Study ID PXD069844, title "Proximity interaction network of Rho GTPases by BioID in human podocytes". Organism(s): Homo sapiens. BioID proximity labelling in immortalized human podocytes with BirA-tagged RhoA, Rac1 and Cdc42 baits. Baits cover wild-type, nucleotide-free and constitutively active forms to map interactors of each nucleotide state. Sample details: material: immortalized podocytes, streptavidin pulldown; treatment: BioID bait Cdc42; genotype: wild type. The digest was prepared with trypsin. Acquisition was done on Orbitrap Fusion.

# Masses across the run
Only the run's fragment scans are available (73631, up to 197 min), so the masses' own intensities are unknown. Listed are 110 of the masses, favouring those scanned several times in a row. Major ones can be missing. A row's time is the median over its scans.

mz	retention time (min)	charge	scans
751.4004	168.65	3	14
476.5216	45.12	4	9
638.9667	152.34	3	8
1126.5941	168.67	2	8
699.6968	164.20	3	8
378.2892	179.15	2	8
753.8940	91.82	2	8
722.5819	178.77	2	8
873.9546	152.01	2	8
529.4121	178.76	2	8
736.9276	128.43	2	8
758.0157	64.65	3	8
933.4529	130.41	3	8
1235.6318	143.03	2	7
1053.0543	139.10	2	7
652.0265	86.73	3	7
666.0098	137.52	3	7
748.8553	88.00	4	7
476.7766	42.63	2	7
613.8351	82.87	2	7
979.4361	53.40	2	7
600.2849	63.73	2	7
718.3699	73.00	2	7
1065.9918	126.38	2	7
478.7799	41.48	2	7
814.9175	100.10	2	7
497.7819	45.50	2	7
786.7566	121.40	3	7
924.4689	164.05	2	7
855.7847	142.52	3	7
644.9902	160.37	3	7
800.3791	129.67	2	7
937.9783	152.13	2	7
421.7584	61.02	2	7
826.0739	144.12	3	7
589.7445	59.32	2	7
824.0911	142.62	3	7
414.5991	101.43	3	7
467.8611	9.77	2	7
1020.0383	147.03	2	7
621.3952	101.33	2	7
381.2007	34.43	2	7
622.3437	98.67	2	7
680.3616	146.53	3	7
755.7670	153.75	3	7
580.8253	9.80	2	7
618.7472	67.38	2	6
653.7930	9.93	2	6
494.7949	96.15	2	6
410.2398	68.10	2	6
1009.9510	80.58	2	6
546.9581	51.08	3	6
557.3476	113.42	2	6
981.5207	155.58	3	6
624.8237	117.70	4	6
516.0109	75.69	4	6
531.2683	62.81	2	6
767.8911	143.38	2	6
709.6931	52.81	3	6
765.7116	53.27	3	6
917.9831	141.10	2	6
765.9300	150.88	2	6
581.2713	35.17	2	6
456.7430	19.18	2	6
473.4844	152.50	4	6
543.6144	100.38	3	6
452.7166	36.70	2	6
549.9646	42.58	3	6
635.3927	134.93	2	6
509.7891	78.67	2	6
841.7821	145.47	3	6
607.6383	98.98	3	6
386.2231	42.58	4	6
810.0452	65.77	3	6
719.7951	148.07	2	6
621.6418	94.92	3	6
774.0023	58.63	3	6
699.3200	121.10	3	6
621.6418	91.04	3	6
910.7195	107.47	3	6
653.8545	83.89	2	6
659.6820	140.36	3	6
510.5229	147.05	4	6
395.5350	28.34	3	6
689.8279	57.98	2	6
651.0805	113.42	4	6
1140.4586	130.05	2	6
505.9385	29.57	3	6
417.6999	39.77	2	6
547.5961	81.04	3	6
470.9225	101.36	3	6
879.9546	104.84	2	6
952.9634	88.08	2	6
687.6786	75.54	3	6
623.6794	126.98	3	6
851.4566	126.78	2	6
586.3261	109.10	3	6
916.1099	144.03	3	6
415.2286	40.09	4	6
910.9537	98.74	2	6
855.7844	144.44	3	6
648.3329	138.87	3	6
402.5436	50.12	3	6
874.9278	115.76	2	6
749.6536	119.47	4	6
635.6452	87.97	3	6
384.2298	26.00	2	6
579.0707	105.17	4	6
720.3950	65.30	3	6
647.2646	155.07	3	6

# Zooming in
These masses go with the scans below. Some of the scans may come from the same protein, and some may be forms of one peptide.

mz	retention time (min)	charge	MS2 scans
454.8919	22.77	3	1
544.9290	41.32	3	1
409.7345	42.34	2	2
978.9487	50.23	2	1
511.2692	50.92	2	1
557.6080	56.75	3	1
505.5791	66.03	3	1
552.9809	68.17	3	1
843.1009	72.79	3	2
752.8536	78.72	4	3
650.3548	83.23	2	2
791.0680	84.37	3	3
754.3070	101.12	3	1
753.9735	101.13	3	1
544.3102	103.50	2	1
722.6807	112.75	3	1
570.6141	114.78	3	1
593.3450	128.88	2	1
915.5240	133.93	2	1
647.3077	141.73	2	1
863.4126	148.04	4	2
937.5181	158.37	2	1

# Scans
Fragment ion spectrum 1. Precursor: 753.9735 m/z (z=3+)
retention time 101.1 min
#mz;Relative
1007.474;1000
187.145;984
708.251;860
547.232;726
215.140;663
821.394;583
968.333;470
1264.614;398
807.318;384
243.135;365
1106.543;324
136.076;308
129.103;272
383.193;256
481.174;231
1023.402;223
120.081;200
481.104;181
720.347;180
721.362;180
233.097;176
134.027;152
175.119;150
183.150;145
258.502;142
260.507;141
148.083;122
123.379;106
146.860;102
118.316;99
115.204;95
Explained peaks: 187.145 -> a2, 708.251 -> y5, 547.232 -> y4, 215.140 -> b2, 968.333 -> y7, 807.318 -> y6, 243.135 -> internal EL, 1023.402 -> y16++, 175.119 -> y1
Ranked matches:
#1 TLTELNKC(+58.01)C(+58.01)GLC(+58.01)VC(+58.01)PC(+58.01)NR, fairly confident

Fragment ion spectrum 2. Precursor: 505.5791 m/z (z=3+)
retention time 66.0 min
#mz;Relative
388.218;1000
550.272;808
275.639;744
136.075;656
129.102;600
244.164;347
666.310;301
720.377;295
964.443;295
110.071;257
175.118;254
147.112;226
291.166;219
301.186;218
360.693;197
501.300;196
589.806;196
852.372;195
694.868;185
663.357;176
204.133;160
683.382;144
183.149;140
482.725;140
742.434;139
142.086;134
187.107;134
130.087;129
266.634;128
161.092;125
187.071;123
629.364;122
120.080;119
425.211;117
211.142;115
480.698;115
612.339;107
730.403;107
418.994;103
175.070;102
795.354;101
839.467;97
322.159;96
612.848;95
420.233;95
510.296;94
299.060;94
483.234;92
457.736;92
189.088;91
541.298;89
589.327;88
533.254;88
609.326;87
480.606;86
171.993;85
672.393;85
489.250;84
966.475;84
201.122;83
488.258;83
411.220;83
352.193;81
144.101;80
Explained peaks: 388.218 -> y4, 550.272 -> b4, 275.639 -> b4++, 136.075 -> imm. Y, 129.102 -> y1-H2O, 666.310 -> y6, 720.377 -> b6, 964.443 -> b8, 110.071 -> imm. H, 147.112 -> y1, 291.166 -> y3, 360.693 -> b6++, 852.372 -> y8, 663.357 -> b5, 204.133 -> y2, 482.725 -> b8++, 187.107 -> y2-NH3, 130.087 -> y1-NH3, 266.634 -> b4-H2O++, 187.071 -> internal GE, 425.211 -> b7++, 795.354 -> y7, 322.159 -> b2, 483.234 -> y9++, 533.254 -> b4-NH3
Ranked matches:
#1 (+27.99)-HRLDLGEDYPSGK, fairly confident

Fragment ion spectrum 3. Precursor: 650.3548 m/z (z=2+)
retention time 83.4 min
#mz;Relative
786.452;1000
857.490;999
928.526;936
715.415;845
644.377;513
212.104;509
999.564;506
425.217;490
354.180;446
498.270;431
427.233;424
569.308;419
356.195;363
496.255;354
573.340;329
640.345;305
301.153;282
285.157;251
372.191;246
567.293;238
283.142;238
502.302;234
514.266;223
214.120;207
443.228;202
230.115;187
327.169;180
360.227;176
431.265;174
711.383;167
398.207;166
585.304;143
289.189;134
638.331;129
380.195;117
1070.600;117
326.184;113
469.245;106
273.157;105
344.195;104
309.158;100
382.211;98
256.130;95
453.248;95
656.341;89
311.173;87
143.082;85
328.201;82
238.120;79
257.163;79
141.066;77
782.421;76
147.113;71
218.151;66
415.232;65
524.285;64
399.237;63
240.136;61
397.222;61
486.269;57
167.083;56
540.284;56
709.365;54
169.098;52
Explained peaks: no ion series assigned
Ranked matches: no confident match

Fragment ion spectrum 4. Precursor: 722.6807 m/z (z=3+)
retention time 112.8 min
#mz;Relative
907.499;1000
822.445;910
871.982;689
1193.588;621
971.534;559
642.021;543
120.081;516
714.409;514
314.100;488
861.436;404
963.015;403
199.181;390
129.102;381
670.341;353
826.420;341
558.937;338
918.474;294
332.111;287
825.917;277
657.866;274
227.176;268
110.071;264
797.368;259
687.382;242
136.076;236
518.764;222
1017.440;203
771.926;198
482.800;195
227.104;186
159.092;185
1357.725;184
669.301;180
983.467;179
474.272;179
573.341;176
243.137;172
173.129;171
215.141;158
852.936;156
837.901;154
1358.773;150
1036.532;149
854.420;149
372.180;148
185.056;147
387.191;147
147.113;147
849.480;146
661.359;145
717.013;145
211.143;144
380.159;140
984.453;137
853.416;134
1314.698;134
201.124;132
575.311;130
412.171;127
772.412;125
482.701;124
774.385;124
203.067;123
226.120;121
Explained peaks: 1193.588 -> y9, 314.100 -> b3-H2O, 861.436 -> y14++, 826.420 -> y13++ isotope, 332.111 -> b3, 825.917 -> y13++, 797.368 -> y6, 136.076 -> imm. Y, 159.092 -> imm. W, 669.301 -> y5, 983.467 -> y7, 185.056 -> b2-H2O, 717.013 -> parent-NH3+++, 203.067 -> b2
Ranked matches:
#1 DSELASQNKPLWQC(+58.01)YLGR, fairly confident

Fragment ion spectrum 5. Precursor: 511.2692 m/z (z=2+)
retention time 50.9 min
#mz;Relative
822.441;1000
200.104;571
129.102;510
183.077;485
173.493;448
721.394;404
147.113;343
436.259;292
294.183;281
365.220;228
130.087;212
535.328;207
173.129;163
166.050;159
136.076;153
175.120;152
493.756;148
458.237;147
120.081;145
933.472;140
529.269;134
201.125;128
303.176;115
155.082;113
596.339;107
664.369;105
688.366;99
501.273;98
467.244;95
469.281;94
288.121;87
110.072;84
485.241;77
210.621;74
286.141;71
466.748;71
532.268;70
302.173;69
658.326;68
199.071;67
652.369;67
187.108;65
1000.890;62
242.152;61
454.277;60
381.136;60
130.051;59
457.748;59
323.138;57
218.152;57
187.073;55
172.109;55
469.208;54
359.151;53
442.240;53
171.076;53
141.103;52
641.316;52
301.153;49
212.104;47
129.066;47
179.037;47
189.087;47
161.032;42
Explained peaks: 822.441 -> y8, 200.104 -> b2, 129.102 -> y1-H2O, 183.077 -> b2-NH3, 721.394 -> y7, 147.113 -> y1, 436.259 -> y4, 294.183 -> y2, 365.220 -> y3, 130.087 -> y1-NH3, 535.328 -> y5, 120.081 -> imm. F, 933.472 -> y9-NH3, 664.369 -> y6, 467.244 -> y9-NH3++, 288.121 -> internal TGE, 286.141 -> internal GEV, 466.748 -> y9-H2O++, 242.152 -> internal VAA, 187.073 -> internal GE, 172.109 -> a2, 469.208 -> b5-H2O, 301.153 -> b3
Ranked matches:
#1 AQTGEVAAFK, confident

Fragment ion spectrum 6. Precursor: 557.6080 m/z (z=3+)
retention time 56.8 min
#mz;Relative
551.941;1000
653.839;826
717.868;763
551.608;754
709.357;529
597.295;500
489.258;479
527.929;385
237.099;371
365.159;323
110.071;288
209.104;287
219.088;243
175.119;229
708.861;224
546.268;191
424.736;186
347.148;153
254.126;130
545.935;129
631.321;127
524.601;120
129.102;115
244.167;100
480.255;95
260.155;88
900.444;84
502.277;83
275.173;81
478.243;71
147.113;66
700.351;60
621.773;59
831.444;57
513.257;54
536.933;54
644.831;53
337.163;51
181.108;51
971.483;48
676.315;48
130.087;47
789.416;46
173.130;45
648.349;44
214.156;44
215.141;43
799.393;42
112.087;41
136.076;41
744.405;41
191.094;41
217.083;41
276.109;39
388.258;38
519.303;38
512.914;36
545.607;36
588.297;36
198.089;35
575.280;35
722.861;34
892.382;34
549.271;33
Explained peaks: 551.941 -> parent-NH3+++, 653.839 -> y11++, 717.868 -> y12++, 551.608 -> parent-H2O+++, 709.357 -> y12-NH3++, 597.295 -> y10++, 489.258 -> y8++, 237.099 -> b2, 365.159 -> b3, 110.071 -> imm. H, 209.104 -> a2, 219.088 -> b2-H2O, 175.119 -> y1, 708.861 -> y12-H2O++, 424.736 -> y7++, 347.148 -> b3-H2O, 631.321 -> y5-NH3, 524.601 -> y13+++, 480.255 -> y8-H2O++, 260.155 -> y4++, 502.277 -> y4-NH3, 478.243 -> b4, 831.444 -> y7-NH3, 644.831 -> y11-H2O++, 337.163 -> a3, 676.315 -> b6-H2O, 648.349 -> y5, 215.141 -> internal IT, 112.087 -> imm. R-NH3, 744.405 -> y6-NH3, 217.083 -> internal TD, 519.303 -> y4, 892.382 -> b8-H2O
Ranked matches:
#1 (+27.99)-AHQITDESLESTRR, leaning

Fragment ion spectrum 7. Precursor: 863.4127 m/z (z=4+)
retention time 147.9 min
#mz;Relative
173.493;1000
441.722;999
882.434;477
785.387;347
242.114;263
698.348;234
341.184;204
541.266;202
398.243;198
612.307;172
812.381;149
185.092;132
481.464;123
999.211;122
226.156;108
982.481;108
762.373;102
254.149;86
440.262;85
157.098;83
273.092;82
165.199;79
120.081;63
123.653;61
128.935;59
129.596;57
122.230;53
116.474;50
Explained peaks: 441.722 -> b7++, 882.434 -> b7, 242.114 -> internal PSG, 120.081 -> imm. F
Ranked matches:
#1 RPHHWPAMKFRSHPDHSTYAEVEPSGHEK, tentative

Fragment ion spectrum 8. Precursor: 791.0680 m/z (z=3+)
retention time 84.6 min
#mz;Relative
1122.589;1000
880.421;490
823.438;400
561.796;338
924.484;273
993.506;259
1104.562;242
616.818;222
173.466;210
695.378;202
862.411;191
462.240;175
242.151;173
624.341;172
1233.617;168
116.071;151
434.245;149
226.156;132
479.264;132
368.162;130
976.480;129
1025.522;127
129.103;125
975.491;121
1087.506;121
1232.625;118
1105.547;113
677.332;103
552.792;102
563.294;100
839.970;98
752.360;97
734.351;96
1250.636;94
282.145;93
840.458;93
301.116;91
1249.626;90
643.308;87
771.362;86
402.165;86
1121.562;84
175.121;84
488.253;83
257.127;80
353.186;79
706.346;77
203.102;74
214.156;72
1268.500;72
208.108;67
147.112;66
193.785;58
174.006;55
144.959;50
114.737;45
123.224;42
Explained peaks: 1122.589 -> y12, 880.421 -> b9, 823.438 -> y9, 561.796 -> y12++, 924.484 -> y10, 993.506 -> b10, 1104.562 -> y12-H2O, 616.818 -> y13-H2O++, 695.378 -> y7, 862.411 -> b9-H2O, 462.240 -> b5-NH3, 242.151 -> internal QL, 624.341 -> y6, 1233.617 -> y13-NH3, 479.264 -> b5, 976.480 -> b10-NH3, 1025.522 -> y11, 129.103 -> y1-H2O, 975.491 -> b10-H2O, 1232.625 -> y13-H2O, 1105.547 -> y12-NH3, 677.332 -> b7-H2O, 552.792 -> y12-H2O++, 563.294 -> b6-NH3, 752.360 -> b8, 734.351 -> b8-H2O, 1250.636 -> y13, 301.116 -> internal N(+0.98)GQ, 1249.626 -> b12, 402.165 -> internal TN(+0.98)GQ, 1121.562 -> b11, 257.127 -> internal QQ, 203.102 -> internal TT, 214.156 -> internal QL-CO, 208.108 -> b2-H2O, 147.112 -> y1
Ranked matches:
#1 QPGPVTN(+0.98)GQLQQPTTGAASGGYIK, confident

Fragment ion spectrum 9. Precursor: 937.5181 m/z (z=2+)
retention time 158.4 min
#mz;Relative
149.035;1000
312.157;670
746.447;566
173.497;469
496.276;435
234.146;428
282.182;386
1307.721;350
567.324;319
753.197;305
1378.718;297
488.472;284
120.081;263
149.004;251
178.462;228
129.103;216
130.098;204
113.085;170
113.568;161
Explained peaks: 312.157 -> b3, 746.447 -> y7, 496.276 -> b5, 234.146 -> y2, 282.182 -> internal PLA, 1307.721 -> y12, 567.324 -> b6, 129.103 -> y1-H2O
Ranked matches:
#1 (+27.99)-SVPLAATSM(+15.99)LITQGLISK, tentative

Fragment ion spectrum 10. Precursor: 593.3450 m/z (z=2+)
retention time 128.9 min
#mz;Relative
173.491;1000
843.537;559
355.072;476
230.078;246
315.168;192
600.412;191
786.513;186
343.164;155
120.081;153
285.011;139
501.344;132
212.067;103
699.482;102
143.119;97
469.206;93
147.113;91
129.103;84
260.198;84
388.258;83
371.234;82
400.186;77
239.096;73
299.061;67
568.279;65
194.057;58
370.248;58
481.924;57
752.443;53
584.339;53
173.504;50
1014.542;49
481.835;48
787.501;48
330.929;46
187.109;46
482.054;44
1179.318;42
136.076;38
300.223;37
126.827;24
Explained peaks: 843.537 -> y8, 230.078 -> b2, 315.168 -> a3, 600.412 -> y5, 786.513 -> y7, 343.164 -> b3, 501.344 -> y4, 212.067 -> b2-H2O, 699.482 -> y6, 469.206 -> b5-H2O, 147.113 -> y1, 129.103 -> y1-H2O, 260.198 -> y2, 388.258 -> y3, 371.234 -> y3-NH3, 400.186 -> b4, 568.279 -> b6-H2O, 370.248 -> y3-H2O, 584.339 -> parent-H2O++, 187.109 -> internal SV
Ranked matches:
#1 (+27.99)-SNLGSVVLQLK, fairly confident

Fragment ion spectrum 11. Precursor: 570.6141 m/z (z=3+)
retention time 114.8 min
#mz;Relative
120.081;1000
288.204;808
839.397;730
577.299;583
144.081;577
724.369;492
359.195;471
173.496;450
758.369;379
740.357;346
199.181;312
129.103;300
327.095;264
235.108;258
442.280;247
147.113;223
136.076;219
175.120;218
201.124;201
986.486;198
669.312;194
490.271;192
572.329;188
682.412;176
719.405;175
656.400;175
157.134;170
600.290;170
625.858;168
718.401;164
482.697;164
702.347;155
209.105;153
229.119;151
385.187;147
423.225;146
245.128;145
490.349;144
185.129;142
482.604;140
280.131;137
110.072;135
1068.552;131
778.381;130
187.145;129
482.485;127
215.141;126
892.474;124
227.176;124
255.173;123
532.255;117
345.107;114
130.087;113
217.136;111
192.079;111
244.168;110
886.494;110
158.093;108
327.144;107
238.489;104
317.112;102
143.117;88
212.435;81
Explained peaks: 120.081 -> imm. F, 288.204 -> y2, 839.397 -> y7, 577.299 -> y5, 724.369 -> y6, 758.369 -> b7, 740.357 -> b7-H2O, 235.108 -> internal FS, 175.120 -> y1, 201.124 -> internal ID-CO, 986.486 -> b9, 669.312 -> b6-H2O, 490.271 -> y4, 157.134 -> internal AI-CO, 600.290 -> b5, 209.105 -> b2, 229.119 -> internal ID, 185.129 -> internal AI, 110.072 -> imm. H, 158.093 -> y1-NH3
Ranked matches:
#1 AHPFFSAIDFSSDIR, confident

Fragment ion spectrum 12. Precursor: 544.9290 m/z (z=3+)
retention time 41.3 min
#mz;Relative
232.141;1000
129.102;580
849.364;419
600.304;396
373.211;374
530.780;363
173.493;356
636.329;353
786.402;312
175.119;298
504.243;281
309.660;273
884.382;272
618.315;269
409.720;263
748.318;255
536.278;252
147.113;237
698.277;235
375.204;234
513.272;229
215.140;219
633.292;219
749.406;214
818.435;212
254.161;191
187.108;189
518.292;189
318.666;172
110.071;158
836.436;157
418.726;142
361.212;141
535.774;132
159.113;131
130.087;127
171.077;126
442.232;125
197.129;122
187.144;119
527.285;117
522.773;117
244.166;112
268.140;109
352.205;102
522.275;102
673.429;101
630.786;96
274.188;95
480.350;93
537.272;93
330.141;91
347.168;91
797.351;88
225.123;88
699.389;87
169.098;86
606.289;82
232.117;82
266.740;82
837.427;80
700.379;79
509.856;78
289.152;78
Explained peaks: 129.102 -> y1-H2O, 600.304 -> y6-H3PO4, 373.211 -> y3, 636.329 -> b6, 786.402 -> y8-H3PO4, 309.660 -> b6-H2O++, 884.382 -> y8, 618.315 -> b6-H2O, 409.720 -> b8-H2O++, 147.113 -> y1, 698.277 -> y6, 375.204 -> b7++, 513.272 -> y5-H3PO4, 215.140 -> internal TL, 749.406 -> b7, 818.435 -> b8-H2O, 254.161 -> b2, 187.108 -> y3++, 318.666 -> b6++, 110.071 -> imm. H, 836.436 -> b8, 418.726 -> b8++, 130.087 -> y1-NH3, 442.232 -> y4-H3PO4, 197.129 -> internal TL-H2O, 187.144 -> internal TL-CO, 268.140 -> b5++, 630.786 -> b12++, 797.351 -> y7
Ranked matches:
#1 RPHGSTLSVSAS(+79.97)PEK, confident

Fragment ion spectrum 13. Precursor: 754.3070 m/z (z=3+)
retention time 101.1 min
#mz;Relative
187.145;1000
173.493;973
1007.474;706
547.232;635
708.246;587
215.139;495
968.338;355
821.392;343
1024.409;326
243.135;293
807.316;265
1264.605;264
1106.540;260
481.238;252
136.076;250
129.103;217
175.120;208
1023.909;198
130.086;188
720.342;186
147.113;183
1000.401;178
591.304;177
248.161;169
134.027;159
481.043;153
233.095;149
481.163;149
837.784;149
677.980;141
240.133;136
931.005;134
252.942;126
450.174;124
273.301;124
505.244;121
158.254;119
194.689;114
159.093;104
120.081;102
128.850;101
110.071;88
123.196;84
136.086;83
Explained peaks: 187.145 -> a2, 547.232 -> y4, 708.246 -> y5, 215.139 -> b2, 968.338 -> y7, 807.316 -> y6, 481.238 -> b8++, 175.120 -> y1, 450.174 -> y3
Ranked matches:
#1 TLTELNKC(+58.01)C(+58.01)GLC(+58.01)VC(+58.01)PC(+58.01)NR picked at isotope +1, fairly confident

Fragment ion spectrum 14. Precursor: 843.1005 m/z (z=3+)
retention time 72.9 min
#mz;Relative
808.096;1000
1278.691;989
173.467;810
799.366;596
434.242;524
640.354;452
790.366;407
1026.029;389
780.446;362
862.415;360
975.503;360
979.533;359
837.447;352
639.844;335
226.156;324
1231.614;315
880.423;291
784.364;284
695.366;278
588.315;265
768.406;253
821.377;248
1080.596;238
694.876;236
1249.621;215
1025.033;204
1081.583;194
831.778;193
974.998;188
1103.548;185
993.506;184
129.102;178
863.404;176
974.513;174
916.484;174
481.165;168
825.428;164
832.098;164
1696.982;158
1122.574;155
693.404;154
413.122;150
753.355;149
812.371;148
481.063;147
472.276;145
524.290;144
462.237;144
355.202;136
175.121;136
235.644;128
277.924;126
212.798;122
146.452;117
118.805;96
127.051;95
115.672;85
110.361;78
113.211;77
Compared with scan 8, this peptide measures about 156.10 Da heavier. Shared peaks include scan 8's b9, b10 and b12. Shifted by that mass, divided by the ion's charge: that scan's y6 to 780.446 (y7 here), y9 to 979.533 (y10 here), y10 to 1080.596 (y11 here), y12 to 1278.691 (y13 here), y12++ to 639.844 (y13++ here).
Explained peaks: 1278.691 -> y13, 780.446 -> y7, 862.415 -> b9-H2O, 975.503 -> b10-H2O, 979.533 -> y10, 837.447 -> parent-NH3+++, 639.844 -> y13++, 1231.614 -> b12-H2O, 880.423 -> b9, 695.366 -> y14-NH3++, 1080.596 -> y11, 694.876 -> y14-H2O++, 1249.621 -> b12, 1025.033 -> y20++, 1103.548 -> b11-H2O, 993.506 -> b10, 863.404 -> b9-NH3, 974.513 -> y19++, 693.404 -> y6, 462.237 -> b5-NH3, 355.202 -> internal GPVT, 175.121 -> y1
Ranked matches:
#1 QPGPVTN(+0.98)GQLQQPTTGAASGGYIKR, fairly confident

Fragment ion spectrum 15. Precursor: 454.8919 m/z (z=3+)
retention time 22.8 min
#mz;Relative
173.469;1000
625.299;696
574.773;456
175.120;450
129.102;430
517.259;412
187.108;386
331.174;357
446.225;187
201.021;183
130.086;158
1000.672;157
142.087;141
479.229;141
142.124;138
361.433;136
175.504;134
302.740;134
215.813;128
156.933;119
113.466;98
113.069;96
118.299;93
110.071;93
Explained peaks: 625.299 -> y10++, 574.773 -> y9++, 175.120 -> y1, 517.259 -> y8++, 331.174 -> y5++
Ranked matches:
#1 ITDK(+58.01)ADTNRDR, leaning

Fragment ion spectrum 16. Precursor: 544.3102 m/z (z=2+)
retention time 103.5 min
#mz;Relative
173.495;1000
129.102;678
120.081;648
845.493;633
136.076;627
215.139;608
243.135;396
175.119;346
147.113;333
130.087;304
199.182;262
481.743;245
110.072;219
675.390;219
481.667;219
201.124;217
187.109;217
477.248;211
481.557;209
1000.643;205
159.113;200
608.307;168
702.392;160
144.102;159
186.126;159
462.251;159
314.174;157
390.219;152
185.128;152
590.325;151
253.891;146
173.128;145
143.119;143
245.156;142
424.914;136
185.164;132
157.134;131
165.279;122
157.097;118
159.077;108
Explained peaks: 129.102 -> y1-H2O, 845.493 -> y8, 215.139 -> a2, 243.135 -> b2, 147.113 -> y1, 130.087 -> y1-NH3, 477.248 -> y4, 314.174 -> b3, 390.219 -> y3, 590.325 -> y5
Ranked matches:
#1 LEAAILSGWK, fairly confident

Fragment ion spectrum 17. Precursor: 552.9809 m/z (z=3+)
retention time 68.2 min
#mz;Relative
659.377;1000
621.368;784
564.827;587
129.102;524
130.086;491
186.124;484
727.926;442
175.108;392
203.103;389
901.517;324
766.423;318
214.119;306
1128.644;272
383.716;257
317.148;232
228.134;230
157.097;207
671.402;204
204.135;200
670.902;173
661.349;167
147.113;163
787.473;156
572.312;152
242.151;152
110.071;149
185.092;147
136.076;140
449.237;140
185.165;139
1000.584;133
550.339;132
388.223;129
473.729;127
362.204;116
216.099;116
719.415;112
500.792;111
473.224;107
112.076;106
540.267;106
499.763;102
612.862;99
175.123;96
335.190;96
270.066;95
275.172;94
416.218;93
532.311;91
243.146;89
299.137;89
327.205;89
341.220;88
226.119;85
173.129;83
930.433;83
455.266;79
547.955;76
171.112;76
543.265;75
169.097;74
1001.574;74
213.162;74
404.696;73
Explained peaks: 659.377 -> y7, 621.368 -> y13++, 564.827 -> y12++, 129.102 -> y1-H2O, 130.086 -> y1-NH3, 186.124 -> y2-H2O, 727.926 -> y15++, 175.108 -> a2, 203.103 -> b2, 901.517 -> y9, 214.119 -> internal NV, 1128.644 -> y12, 317.148 -> b3, 228.134 -> internal GAV, 671.402 -> y14++ isotope, 204.135 -> y2, 670.902 -> y14++, 147.113 -> y1, 787.473 -> y8, 242.151 -> internal LGA, 185.092 -> b2-H2O, 449.237 -> y5, 185.165 -> internal VL-CO, 1000.584 -> y10, 388.223 -> a4, 362.204 -> y4, 216.099 -> internal TN, 719.415 -> y15-NH3++, 500.792 -> y10++, 612.862 -> y13-NH3++, 275.172 -> y3, 416.218 -> b4, 243.146 -> internal NK, 299.137 -> b3-H2O, 327.205 -> internal NVL, 341.220 -> internal VLGA, 171.112 -> internal LG, 213.162 -> internal VL
Ranked matches:
#1 TTNVLGAVNKPLSSAGK, confident

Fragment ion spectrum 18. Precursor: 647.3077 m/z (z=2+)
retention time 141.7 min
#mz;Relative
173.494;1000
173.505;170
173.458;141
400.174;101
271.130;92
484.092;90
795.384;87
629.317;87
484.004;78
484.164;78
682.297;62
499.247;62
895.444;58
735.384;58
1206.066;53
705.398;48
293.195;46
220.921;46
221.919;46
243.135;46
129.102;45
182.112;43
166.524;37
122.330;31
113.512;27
Explained peaks: 400.174 -> b3, 271.130 -> b2, 795.384 -> y6, 682.297 -> y5, 499.247 -> b4, 243.135 -> a2, 129.102 -> y1-H2O
Ranked matches:
#1 (+27.99)-ELEVLLM(+15.99)C(+58.01)NK, tentative

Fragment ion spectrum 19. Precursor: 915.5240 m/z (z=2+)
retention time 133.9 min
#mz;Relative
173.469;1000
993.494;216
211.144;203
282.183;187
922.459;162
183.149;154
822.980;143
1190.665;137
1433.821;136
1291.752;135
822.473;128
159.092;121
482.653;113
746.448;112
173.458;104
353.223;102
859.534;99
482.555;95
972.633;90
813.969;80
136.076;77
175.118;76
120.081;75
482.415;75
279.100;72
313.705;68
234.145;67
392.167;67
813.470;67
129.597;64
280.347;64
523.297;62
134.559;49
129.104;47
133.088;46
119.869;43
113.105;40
Explained peaks: 282.183 -> internal PLA, 822.980 -> y16++ isotope, 1190.665 -> y11, 1433.821 -> y14, 1291.752 -> y12, 822.473 -> y16++, 746.448 -> y7, 353.223 -> internal PLAA, 859.534 -> y8, 972.633 -> y9, 813.969 -> y16-NH3++, 234.145 -> y2, 813.470 -> y16-H2O++, 129.104 -> y1-H2O
Ranked matches:
#1 SVPLAATSMLITQGLISK, fairly confident

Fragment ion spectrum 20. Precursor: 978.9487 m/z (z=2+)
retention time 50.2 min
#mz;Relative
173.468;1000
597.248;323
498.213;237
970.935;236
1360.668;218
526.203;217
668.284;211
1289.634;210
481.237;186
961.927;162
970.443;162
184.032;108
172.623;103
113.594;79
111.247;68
Explained peaks: 597.248 -> b5, 498.213 -> a4, 1360.668 -> y13, 526.203 -> b4, 668.284 -> b6, 1289.634 -> y12, 970.443 -> parent-NH3++
Ranked matches:
#1 (-17.03)-QYNHAAANQNSNATSNIR, tentative

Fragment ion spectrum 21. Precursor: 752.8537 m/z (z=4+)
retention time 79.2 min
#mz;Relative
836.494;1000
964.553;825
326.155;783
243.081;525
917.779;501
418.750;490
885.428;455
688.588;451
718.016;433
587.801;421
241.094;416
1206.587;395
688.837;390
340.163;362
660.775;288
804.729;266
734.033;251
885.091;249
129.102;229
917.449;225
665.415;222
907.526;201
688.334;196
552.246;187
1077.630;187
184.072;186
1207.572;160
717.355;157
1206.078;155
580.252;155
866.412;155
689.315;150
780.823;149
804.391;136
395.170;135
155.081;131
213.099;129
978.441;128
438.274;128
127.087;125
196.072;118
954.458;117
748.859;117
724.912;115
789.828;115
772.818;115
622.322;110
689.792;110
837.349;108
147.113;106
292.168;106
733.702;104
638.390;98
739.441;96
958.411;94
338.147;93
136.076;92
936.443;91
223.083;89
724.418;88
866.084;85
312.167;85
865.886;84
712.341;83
Explained peaks: no ion series assigned
Ranked matches: not identified

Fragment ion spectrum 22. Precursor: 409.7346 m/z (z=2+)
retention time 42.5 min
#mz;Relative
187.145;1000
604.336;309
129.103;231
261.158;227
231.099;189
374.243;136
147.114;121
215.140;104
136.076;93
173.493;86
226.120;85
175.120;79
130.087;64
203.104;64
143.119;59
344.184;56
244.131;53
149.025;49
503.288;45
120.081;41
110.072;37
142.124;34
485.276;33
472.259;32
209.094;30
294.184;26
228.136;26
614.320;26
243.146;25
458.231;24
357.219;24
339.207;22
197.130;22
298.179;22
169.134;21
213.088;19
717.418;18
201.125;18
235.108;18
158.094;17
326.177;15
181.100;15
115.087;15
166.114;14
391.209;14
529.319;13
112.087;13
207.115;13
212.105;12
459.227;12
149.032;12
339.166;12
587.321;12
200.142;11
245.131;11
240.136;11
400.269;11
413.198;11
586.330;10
Explained peaks: 187.145 -> a2, 604.336 -> y5, 129.103 -> y1-H2O, 261.158 -> y2, 231.099 -> internal TE, 374.243 -> y3, 147.114 -> y1, 215.140 -> b2, 130.087 -> y1-NH3, 203.104 -> internal TE-CO, 344.184 -> internal LTE, 244.131 -> y2-NH3, 503.288 -> y4, 485.276 -> y4-H2O, 228.136 -> internal LN, 243.146 -> y2-H2O, 458.231 -> internal TELN, 357.219 -> y3-NH3, 197.130 -> b2-H2O, 298.179 -> b3-H2O, 213.088 -> internal TE-H2O, 717.418 -> y6, 200.142 -> internal LN-CO, 586.330 -> y5-H2O
Ranked matches:
#1 TLTELNK, confident

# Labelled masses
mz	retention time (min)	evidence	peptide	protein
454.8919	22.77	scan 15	ITDK(+58.01)ADTNRDR (uncertain)	SNAP23, if the peptide is right
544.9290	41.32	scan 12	RPHGSTLSVSAS(+79.97)PEK	USP6NL
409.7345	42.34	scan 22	TLTELNK	SNAP23
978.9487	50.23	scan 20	(-17.03)-QYNHAAANQNSNATSNIR (uncertain)	USP6NL, if the peptide is right
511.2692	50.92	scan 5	AQTGEVAAFK	DIP2A
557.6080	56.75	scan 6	(+27.99)-AHQITDESLESTRR (uncertain)	SNAP23, if the peptide is right
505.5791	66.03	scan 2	(+27.99)-HRLDLGEDYPSGK	DHX15
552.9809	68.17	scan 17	TTNVLGAVNKPLSSAGK	PDS5B
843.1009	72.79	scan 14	QPGPVTN(+0.98)GQLQQPTTGAASGGYIKR	SNAP23
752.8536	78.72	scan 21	unknown	-
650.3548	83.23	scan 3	unknown	-
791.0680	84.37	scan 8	QPGPVTN(+0.98)GQLQQPTTGAASGGYIK	SNAP23
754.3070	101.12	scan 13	TLTELNKC(+58.01)C(+58.01)GLC(+58.01)VC(+58.01)PC(+58.01)NR picked at isotope +1	SNAP23
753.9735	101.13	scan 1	TLTELNKC(+58.01)C(+58.01)GLC(+58.01)VC(+58.01)PC(+58.01)NR	SNAP23
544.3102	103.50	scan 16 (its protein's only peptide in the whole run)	LEAAILSGWK	FBXO4 (rests on one peptide)
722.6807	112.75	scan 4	DSELASQNKPLWQC(+58.01)YLGR	PDS5B
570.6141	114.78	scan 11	AHPFFSAIDFSSDIR	LATS2
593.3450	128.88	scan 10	(+27.99)-SNLGSVVLQLK	DHX15
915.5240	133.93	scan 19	SVPLAATSMLITQGLISK	OCIAD1
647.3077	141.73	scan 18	(+27.99)-ELEVLLM(+15.99)C(+58.01)NK (only a guess)	RPL32, if the peptide is right
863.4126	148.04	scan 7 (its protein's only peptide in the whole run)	RPHHWPAMKFRSHPDHSTYAEVEPSGHEK (uncertain)	PLXDC1, if the peptide is right (rests on one peptide)
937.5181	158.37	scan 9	(+27.99)-SVPLAATSM(+15.99)LITQGLISK (only a guess)	OCIAD1, if the peptide is right

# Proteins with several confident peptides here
- Scans 1, 8, 13, 14 and 22: 4 peptides of Synaptosomal-associated protein 23 (SNAP23, O00161). These scans cover residues 72-89 and 118-142 of its 211 residues. Scans 6 and 15 may belong here too.
- Scans 2 and 10: 2 peptides of ATP-dependent RNA helicase DHX15 (DHX15, O43143). These scans cover residues 5-17 and 505-515 of its 795 residues.
- Scans 4 and 17: 2 peptides of Sister chromatid cohesion protein PDS5 homolog B (PDS5B, Q9NTI5). These scans cover residues 304-321 and 1127-1143 of its 1447 residues.